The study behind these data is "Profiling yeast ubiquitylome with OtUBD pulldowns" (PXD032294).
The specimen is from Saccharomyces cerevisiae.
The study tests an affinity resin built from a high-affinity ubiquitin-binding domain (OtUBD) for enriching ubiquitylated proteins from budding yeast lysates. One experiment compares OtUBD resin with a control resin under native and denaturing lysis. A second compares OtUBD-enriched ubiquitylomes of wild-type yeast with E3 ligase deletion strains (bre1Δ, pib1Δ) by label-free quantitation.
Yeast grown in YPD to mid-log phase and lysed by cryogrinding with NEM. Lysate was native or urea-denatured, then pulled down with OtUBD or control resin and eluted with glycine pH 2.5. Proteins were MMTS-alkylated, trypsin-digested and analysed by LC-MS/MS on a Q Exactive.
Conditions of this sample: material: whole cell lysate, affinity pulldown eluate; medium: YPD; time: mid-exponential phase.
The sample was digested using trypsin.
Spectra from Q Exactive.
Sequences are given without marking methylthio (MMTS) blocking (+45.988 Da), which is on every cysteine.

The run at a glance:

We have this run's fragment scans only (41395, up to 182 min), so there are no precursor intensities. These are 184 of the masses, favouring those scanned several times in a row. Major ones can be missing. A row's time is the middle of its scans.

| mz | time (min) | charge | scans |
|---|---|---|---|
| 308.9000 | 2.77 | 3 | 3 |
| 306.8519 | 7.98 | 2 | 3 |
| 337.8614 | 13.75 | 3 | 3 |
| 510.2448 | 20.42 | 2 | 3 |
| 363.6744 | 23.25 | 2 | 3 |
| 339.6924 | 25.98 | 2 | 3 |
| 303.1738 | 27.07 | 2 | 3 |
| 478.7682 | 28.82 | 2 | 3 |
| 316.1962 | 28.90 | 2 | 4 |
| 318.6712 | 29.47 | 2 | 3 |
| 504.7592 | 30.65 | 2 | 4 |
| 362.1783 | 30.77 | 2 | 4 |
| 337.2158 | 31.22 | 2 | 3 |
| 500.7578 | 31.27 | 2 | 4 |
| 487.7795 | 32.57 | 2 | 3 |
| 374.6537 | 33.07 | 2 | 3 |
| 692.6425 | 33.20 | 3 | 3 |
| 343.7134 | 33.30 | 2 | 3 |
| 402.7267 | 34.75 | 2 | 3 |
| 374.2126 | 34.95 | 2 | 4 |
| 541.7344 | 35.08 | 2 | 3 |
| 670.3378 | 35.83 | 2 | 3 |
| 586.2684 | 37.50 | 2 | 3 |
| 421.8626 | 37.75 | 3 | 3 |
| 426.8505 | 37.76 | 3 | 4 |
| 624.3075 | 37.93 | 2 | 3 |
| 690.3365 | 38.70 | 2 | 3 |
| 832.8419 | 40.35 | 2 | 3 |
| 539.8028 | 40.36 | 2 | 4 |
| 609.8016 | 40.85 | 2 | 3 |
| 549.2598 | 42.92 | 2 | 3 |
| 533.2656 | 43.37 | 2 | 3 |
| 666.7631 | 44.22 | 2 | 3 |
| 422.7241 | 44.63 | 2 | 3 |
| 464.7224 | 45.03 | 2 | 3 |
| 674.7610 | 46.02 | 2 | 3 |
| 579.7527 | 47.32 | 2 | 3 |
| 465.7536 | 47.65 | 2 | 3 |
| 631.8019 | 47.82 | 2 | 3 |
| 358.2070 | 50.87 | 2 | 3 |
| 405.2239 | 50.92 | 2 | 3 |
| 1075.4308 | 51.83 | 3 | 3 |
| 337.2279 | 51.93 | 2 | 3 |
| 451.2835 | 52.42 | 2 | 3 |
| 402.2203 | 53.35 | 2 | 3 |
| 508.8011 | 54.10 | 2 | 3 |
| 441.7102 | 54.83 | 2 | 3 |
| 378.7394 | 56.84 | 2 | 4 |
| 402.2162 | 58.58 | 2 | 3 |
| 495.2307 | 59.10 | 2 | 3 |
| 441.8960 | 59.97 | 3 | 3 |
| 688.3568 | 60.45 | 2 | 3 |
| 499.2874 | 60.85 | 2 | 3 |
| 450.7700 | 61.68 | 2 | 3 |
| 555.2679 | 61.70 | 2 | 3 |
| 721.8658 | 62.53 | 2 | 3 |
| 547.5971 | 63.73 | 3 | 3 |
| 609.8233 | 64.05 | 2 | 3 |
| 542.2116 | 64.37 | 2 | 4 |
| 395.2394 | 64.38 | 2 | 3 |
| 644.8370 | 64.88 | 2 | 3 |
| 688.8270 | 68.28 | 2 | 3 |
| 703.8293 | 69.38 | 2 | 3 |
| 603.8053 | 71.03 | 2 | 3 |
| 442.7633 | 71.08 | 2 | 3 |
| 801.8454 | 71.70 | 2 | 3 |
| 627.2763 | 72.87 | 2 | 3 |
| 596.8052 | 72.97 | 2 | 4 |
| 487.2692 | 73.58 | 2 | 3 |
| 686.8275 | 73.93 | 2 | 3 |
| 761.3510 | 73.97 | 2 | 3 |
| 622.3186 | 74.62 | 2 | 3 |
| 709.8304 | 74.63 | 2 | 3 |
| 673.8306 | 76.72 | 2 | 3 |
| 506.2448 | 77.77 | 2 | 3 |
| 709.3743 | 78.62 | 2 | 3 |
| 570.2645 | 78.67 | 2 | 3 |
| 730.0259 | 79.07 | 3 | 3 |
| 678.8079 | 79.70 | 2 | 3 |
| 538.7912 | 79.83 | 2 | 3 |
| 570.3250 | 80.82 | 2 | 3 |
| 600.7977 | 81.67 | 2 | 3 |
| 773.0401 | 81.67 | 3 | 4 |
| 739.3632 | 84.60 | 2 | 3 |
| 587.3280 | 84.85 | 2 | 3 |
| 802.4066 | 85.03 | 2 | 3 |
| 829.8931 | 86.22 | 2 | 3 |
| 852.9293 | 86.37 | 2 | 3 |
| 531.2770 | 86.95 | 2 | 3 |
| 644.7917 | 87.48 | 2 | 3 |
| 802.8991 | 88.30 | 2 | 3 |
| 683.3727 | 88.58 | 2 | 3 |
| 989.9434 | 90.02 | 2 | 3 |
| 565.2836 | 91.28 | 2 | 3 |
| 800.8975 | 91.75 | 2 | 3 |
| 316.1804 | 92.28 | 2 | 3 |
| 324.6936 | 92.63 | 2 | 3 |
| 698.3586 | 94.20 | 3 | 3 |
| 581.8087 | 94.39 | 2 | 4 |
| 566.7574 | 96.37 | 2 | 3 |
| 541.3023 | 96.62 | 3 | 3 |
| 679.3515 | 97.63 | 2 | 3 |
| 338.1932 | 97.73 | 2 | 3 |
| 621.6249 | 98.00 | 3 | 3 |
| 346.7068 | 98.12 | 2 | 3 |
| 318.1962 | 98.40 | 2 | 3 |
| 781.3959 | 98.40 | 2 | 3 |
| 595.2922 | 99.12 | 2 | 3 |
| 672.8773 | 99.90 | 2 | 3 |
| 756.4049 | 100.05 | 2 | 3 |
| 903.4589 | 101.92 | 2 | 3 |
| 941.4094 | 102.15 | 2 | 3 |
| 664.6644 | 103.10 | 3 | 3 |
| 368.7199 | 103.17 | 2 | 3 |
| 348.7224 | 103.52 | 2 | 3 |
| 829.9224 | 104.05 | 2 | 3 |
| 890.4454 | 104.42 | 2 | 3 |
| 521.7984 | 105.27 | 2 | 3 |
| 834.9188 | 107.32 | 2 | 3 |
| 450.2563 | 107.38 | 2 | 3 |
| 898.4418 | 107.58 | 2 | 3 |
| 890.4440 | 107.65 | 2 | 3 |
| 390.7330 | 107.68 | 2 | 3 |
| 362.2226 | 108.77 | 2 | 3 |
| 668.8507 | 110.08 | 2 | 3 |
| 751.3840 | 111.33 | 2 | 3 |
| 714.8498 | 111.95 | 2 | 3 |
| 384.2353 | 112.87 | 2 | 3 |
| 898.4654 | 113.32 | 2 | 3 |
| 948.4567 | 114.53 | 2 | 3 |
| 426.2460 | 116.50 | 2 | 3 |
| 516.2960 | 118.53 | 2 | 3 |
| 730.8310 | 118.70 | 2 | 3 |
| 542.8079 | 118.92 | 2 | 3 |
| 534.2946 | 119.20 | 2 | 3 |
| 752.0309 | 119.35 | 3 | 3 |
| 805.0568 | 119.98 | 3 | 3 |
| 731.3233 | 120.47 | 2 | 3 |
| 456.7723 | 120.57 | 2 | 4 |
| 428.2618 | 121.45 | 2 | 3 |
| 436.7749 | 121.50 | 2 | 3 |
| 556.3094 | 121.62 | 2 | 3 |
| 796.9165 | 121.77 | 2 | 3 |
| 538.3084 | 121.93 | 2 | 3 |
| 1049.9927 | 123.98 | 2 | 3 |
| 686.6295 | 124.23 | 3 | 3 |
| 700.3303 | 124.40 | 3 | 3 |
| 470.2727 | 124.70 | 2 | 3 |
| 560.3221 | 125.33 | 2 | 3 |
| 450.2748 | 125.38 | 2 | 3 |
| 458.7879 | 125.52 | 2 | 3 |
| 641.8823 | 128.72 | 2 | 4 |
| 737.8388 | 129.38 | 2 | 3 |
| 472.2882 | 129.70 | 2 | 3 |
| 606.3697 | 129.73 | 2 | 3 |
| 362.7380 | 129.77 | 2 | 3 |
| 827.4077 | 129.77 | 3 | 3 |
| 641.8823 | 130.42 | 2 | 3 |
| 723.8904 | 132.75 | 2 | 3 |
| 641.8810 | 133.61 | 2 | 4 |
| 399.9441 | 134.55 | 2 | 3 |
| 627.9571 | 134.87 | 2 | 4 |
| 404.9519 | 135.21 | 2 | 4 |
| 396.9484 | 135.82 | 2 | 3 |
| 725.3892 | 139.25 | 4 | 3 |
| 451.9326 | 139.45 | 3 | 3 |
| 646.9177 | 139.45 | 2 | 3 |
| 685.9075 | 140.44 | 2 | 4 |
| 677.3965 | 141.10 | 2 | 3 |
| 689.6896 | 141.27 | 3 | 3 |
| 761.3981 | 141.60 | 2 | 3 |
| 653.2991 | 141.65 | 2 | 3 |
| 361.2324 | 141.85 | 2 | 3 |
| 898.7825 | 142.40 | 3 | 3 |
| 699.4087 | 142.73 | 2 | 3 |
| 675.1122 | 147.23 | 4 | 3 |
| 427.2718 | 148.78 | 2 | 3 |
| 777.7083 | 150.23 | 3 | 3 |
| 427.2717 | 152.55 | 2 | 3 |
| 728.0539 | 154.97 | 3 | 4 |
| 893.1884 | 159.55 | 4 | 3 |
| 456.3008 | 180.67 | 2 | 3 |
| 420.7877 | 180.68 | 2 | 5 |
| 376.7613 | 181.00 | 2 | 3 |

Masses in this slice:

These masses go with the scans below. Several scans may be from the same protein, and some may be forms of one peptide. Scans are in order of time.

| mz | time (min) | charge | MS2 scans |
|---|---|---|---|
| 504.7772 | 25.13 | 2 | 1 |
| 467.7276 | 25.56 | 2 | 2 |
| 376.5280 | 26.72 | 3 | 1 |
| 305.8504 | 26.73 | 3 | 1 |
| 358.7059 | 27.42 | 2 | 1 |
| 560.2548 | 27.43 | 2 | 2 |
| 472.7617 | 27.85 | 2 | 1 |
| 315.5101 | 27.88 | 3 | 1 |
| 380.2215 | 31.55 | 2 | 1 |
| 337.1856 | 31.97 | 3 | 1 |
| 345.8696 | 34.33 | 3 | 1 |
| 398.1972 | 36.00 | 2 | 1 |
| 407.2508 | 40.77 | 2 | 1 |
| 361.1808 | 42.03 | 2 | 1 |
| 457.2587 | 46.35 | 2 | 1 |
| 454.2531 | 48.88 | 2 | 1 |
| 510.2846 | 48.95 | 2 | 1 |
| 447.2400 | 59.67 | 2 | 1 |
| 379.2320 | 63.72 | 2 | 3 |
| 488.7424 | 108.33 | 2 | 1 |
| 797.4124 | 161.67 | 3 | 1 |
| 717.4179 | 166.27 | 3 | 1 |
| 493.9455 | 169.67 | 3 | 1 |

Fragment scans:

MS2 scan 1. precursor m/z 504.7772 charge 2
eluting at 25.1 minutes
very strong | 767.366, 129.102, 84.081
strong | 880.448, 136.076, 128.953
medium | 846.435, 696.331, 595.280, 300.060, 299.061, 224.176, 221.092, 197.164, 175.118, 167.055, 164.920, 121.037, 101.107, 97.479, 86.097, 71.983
Identified fragments:
mz,ion
175.118,y1
595.280,y4
696.331,y5
767.366,y6
880.448,y7
224.176,b2-H2O
101.107,a1
84.081,imm. K-NH3
86.097,imm. L/I
136.076,imm. Y
Rank 1: KIATYQER
Confidence: confident, 99%

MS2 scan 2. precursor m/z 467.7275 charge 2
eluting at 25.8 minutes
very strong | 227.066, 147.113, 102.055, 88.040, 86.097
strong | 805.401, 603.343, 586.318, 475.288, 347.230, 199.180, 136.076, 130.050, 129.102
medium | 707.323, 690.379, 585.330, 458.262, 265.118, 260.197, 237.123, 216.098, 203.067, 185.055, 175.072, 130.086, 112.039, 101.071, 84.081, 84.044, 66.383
Identified fragments:
mz,ion
147.113,y1
260.197,y2
347.230,y3
475.288,y4
603.343,y5
690.379,y6
805.401,y7
130.050,b1
129.102,y1-H2O
130.086,y1-NH3
458.262,y4-NH3
585.330,y5-H2O
586.318,y5-NH3
227.066,b2-H2O
102.055,a1
175.072,DS-CO internal
185.055,DS-H2O internal
203.067,DS internal
216.098,SQ internal
84.044,imm. Q-NH3
84.081,imm. K-NH3
86.097,imm. L/I
88.040,imm. D
101.071,imm. Q
Rank 1: [+42.0106]-SDSQQSIK
Confidence: confident, 99%

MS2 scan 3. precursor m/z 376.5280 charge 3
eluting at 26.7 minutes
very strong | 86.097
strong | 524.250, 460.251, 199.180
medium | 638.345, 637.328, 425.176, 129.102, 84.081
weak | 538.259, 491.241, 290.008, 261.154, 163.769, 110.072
Identified fragments:
mz,ion
261.154,y2
491.241,y4
425.176,b4
538.259,b5
637.328,b6
129.102,y1-H2O
84.081,imm. K-NH3
86.097,imm. L/I
110.072,imm. H
Rank 1: HTDAIVTENK
Confidence: fairly confident, 90%

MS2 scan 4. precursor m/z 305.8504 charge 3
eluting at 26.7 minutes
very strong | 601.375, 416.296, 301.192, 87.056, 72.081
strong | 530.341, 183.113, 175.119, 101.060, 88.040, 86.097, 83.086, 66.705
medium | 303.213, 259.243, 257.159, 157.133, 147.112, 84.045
Identified fragments:
mz,ion
175.119,y1
303.213,y2
416.296,y3
530.341,y4
601.375,y5
301.192,y5²⁺
257.159,y4-NH3²⁺
87.056,a1
72.081,imm. V
86.097,imm. L/I
Rank 1: NTVANLKR
Confidence: confident, 99%

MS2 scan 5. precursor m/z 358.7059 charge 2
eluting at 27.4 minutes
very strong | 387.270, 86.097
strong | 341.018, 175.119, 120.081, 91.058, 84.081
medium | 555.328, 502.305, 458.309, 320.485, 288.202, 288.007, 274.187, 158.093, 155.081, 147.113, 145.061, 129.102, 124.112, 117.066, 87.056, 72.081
Identified fragments:
mz,ion
175.119,y1
274.187,y2
387.270,y3
458.309,y4
145.061,b2
158.093,y1-NH3
555.328,y5-NH3
117.066,a2
72.081,imm. V
86.097,imm. L/I
87.056,imm. N
Rank 1: GSNALVR
Confidence: confident, 98%

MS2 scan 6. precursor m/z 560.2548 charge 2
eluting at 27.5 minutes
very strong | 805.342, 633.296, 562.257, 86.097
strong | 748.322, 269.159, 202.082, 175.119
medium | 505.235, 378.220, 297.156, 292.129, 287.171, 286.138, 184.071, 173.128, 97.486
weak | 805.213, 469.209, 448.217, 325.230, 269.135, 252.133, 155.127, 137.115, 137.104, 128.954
Identified fragments:
mz,ion
175.119,y1
448.217,y4
505.235,y5
562.257,y6
633.296,y7
748.322,y8
805.342,y9
202.082,b3
184.071,b3-H2O
297.156,b4-H2O
469.209,b6-H2O
286.138,LGD internal
86.097,imm. L/I
Rank 1: GGSLGDAGGASDR
Confidence: confident, 99%

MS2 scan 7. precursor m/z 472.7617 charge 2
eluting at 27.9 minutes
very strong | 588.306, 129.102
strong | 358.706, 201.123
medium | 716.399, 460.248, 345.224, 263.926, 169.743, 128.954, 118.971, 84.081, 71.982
Identified fragments:
mz,ion
345.224,y3
460.248,y4
588.306,y5
716.399,y6
358.706,y6²⁺
201.123,a2
84.081,imm. K-NH3
Rank 1: DIKQDAVR
Confidence: confident, 99%

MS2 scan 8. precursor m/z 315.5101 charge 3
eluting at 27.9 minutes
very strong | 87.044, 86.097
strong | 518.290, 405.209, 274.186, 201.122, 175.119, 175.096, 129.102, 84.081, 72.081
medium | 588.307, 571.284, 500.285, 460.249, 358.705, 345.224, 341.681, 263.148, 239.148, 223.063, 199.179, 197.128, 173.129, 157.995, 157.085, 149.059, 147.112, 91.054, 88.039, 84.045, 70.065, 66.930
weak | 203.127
The same neutral mass as scan 7, at another charge and at about the same time. The peaks in common include scan 7's y3, y4, y5 and y6²⁺.
Identified fragments:
mz,ion
175.119,y1
274.186,y2
345.224,y3
460.249,y4
588.307,y5
358.705,y6²⁺
571.284,y5-NH3
88.039,a1
201.122,a2
72.081,imm. V
84.045,imm. Q-NH3
84.081,imm. K-NH3
86.097,imm. L/I
Rank 1: DIKQDAVR
Confidence: confident, 99%

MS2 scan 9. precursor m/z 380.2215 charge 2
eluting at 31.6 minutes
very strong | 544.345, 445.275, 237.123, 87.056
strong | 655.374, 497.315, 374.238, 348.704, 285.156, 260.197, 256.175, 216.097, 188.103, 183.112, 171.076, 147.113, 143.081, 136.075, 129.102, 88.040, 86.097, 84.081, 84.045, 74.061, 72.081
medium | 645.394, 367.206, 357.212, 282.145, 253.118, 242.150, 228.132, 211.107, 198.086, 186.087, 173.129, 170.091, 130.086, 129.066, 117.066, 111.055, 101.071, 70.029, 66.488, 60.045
Against scan 4, the neutral mass is about 156.10 Da lighter. Shifted by that mass: that scan's y2 to 147.113 (y1 here), y3 to 260.197 (y2 here), y4 to 374.238 (y3 here), y5 to 445.275 (y4 here).
Identified fragments:
mz,ion
147.113,y1
260.197,y2
374.238,y3
445.275,y4
544.345,y5
645.394,y6
216.097,b2
129.102,y1-H2O
130.086,y1-NH3
357.212,y3-NH3
198.086,b2-H2O
87.056,a1
188.103,a2
186.087,AN internal
228.132,NL internal
285.156,VAN internal
72.081,imm. V
74.061,imm. T
84.081,imm. K-NH3
86.097,imm. L/I
Rank 1: NTVANLK
Confidence: confident, 99%

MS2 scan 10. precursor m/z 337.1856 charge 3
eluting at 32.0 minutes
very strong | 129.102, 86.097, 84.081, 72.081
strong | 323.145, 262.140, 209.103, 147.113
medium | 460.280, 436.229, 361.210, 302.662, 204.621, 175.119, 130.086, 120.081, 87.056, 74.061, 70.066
Identified fragments:
mz,ion
147.113,y1
74.061,y1²⁺
262.140,y2
361.210,y3
460.280,y4
209.103,b2
323.145,b3
436.229,b4
129.102,y1-H2O
130.086,y1-NH3
72.081,imm. V
84.081,imm. K-NH3
86.097,imm. L/I
87.056,imm. N
Rank 1: AHNINVVDK
Confidence: confident, 99%

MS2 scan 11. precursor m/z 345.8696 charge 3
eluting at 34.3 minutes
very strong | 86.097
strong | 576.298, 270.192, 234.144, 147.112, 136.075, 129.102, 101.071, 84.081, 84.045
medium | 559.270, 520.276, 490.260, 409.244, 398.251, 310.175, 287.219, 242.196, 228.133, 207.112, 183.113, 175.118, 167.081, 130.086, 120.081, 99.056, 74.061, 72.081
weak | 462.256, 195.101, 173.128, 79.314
Identified fragments:
mz,ion
147.112,y1
74.061,y1²⁺
310.175,y2
409.244,y3
270.192,b2
398.251,b3
129.102,y1-H2O
130.086,y1-NH3
520.276,y4-NH3
242.196,a2
228.133,QV internal
72.081,imm. V
84.045,imm. Q-NH3
84.081,imm. K-NH3
86.097,imm. L/I
101.071,imm. Q
136.075,imm. Y
Rank 1: RLQTQVYK
Confidence: fairly confident, 95%

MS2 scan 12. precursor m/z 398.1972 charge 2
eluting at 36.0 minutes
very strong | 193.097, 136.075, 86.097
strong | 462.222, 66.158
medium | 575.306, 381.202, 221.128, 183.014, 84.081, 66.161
Identified fragments:
mz,ion
462.222,y4
575.306,y5
193.097,a2
84.081,imm. K-NH3
86.097,imm. L/I
136.075,imm. Y
Rank 1: GYLGEEK
Confidence: fairly confident, 90%

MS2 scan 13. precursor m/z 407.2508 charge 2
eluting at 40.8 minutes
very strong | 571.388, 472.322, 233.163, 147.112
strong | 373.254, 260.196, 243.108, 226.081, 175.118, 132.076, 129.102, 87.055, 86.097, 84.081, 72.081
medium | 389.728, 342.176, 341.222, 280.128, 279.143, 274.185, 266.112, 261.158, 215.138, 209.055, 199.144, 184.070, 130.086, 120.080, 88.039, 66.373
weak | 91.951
Identified fragments:
mz,ion
175.118,y1
274.185,y2
373.254,y3
472.322,y4
571.388,y5
243.108,b2
342.176,b3
226.081,b2-NH3
87.055,a1
199.144,VV internal
72.081,imm. V
Rank 1: NQVVVVR
Confidence: confident, 99%

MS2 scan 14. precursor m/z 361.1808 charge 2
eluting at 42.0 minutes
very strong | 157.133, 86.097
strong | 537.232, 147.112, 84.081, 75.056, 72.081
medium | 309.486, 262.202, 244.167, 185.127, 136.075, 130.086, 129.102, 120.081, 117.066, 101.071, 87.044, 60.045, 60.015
Identified fragments: no ion series assigned
Rank 1: no peptide assigned

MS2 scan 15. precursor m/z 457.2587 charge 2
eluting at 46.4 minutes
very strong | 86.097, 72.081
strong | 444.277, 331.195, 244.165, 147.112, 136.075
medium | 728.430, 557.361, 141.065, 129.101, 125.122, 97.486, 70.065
Identified fragments:
mz,ion
147.112,y1
244.165,y2
331.195,y3
444.277,y4
557.361,y5
728.430,y7
129.101,y1-H2O
70.065,imm. P
86.097,imm. L/I
Rank 1: GGAGNIISPK
Confidence: confident, 99%

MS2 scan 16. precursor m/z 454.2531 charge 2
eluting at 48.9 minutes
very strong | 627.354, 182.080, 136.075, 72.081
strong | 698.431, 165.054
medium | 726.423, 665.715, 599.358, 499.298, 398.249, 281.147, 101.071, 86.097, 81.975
Relative to scan 11, this peptide measures about 128.10 Da lighter. Shared peaks include scan 11's b3. Shifted by that mass: that scan's y2 to 182.080 (y1 here), y3 to 281.147 (y2 here).
Identified fragments:
mz,ion
182.080,y1
281.147,y2
398.249,b3
499.298,b4
627.354,b5
726.423,b6
599.358,a5
698.431,a6
72.081,imm. V
86.097,imm. L/I
101.071,imm. Q
136.075,imm. Y
Rank 1: RLQTQVY
Confidence: confident, 98%

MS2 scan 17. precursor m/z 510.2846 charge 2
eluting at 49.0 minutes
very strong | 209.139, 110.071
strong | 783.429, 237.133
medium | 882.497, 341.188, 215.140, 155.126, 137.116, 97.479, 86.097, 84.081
Identified fragments:
mz,ion
215.140,y2
783.429,y7
882.497,y8
237.133,b2
209.139,a2
110.071,imm. H
Rank 1: HVVRPTDVP
Confidence: leaning, 65%

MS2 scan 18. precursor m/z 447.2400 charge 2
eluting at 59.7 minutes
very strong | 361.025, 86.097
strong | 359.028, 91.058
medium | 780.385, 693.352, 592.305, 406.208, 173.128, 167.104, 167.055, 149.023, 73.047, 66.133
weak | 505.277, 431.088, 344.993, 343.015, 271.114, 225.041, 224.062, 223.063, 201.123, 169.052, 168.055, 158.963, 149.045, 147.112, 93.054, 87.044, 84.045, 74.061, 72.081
Identified fragments:
mz,ion
147.112,y1
592.305,y5
693.352,y6
780.385,y7
201.123,b2
173.128,a2
74.061,imm. T
86.097,imm. L/I
Rank 1: ISTPYNAK
Confidence: leaning, 70%

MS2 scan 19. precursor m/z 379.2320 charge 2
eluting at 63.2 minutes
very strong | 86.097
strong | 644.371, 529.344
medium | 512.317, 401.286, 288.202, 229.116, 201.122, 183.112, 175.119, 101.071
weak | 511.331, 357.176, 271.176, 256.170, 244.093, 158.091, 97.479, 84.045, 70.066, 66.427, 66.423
Identified fragments:
mz,ion
175.119,y1
288.202,y2
644.371,y6
201.122,b2
158.091,y1-NH3
271.176,y2-NH3
183.112,b2-H2O
357.176,SATP internal
70.066,imm. P
86.097,imm. L/I
Rank 1: ISATPLR
Confidence: tentative, 60%

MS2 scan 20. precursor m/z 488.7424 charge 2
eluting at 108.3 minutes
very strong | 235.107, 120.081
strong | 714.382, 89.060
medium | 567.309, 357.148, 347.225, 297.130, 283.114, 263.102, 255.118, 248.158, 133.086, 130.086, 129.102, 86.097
Identified fragments:
mz,ion
248.158,y2
347.225,y3
567.309,y5
714.382,y6
263.102,b2
129.102,y1-H2O
130.086,y1-NH3
235.107,a2
120.081,imm. F
Rank 1: DFFGYVTK
Confidence: confident, 99%

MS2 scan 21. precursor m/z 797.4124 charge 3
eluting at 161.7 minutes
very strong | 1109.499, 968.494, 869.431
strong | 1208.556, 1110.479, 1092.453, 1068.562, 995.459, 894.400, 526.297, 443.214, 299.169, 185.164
Identified fragments:
mz,ion
894.400,y8
995.459,y9
1109.499,y10
1208.556,y11
299.169,b3
526.297,b5
869.431,b8
968.494,b9
1092.453,y10-NH3
443.214,VVDE internal
Rank 1: VAQQVVDEVVLVNTDEICAAVK at M+2
Confidence: fairly confident, 90%

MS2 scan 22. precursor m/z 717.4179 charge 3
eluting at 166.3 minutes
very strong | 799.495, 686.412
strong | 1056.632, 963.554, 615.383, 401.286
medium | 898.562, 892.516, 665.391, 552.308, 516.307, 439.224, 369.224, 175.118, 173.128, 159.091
Identified fragments:
mz,ion
175.118,y1
401.286,y3
516.307,y4
686.412,y6
799.495,y7
898.562,y8
1056.632,y10
439.224,b4
552.308,b5
665.391,b6
892.516,b9
963.554,b10
Rank 1: STIHILGLGAMGTVLAVDLLR
Confidence: confident, 99%

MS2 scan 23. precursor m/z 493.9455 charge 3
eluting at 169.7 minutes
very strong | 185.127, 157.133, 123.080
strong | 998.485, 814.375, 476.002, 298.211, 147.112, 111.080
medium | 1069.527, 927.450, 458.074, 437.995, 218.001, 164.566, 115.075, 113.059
Identified fragments:
mz,ion
147.112,y1
814.375,y8
927.450,y9
998.485,y10
1069.527,y11
185.127,b2
298.211,b3
157.133,a2
Rank 1: IAILAAISAMVDAAK and a sodium ion in place of a proton (+21.982 Da), position not fixed by the fragments
Confidence: fairly confident, 90%

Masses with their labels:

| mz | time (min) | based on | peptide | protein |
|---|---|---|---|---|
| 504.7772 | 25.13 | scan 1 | KIATYQER | TDH3 (or a close relative) |
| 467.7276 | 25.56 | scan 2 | [+42.0106]-SDSQQSIK | YEF3 |
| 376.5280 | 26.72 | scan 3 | HTDAIVTENK | PRO2 |
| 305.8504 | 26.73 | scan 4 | NTVANLKR | SSE1 |
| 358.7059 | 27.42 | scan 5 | GSNALVR | PRO2 |
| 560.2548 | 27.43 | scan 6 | GGSLGDAGGASDR | CDC48 |
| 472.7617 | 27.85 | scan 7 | DIKQDAVR | YRA1 |
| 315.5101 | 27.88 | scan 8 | DIKQDAVR | YRA1 |
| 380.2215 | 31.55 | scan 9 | NTVANLK | SSE1 |
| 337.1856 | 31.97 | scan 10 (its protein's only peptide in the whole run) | AHNINVVDK | PNC1 (rests on one peptide) |
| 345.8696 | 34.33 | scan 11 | RLQTQVYK | RPS9A (or a close relative) |
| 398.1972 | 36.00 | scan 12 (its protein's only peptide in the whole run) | GYLGEEK | YJL068C (rests on one peptide) |
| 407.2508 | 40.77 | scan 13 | NQVVVVR | YHR020W |
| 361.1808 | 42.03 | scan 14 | unlabelled | - |
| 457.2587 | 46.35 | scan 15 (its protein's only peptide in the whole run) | GGAGNIISPK | PAR32 (rests on one peptide) |
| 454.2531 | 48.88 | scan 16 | RLQTQVY | RPS9A (or a close relative) |
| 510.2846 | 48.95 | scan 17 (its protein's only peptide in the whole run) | HVVRPTDVP (uncertain) | PPZ1, if the peptide is right (rests on one peptide) |
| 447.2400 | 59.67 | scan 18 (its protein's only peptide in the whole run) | ISTPYNAK (uncertain) | STE20, if the peptide is right (rests on one peptide) |
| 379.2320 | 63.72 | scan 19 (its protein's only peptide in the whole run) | ISATPLR (uncertain) | YLR173W, if the peptide is right (rests on one peptide) |
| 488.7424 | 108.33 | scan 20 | DFFGYVTK | TPA1 |
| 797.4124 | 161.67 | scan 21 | VAQQVVDEVVLVNTDEICAAVK at M+2 | ILV1 |
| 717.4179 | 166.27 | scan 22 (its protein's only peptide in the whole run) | STIHILGLGAMGTVLAVDLLR | PAN5 (rests on one peptide) |
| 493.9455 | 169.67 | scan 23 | IAILAAISAMVDAAK + a sodium ion in place of a proton (+21.982 Da) (site open) | YEF3 |

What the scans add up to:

- Scans 2 and 23: 2 peptides of Elongation factor 3A (YEF3, P16521). These scans cover residues 2-9 and 147-161 of its 1044 residues.
- Scans 3 and 5: 2 peptides of Gamma-glutamyl phosphate reductase (PRO2, P54885). These scans cover residues 206-212 and 356-365 of its 456 residues.
- Scans 4 and 9: 2 peptides of Heat shock protein homolog SSE1 (SSE1, P32589). These scans cover residues 63-70 of its 693 residues.
- Scans 11 and 16: 2 peptides of Small ribosomal subunit protein uS4A (RPS9A, O13516). These scans cover residues 108-115 of its 197 residues. Each could also come from a close relative.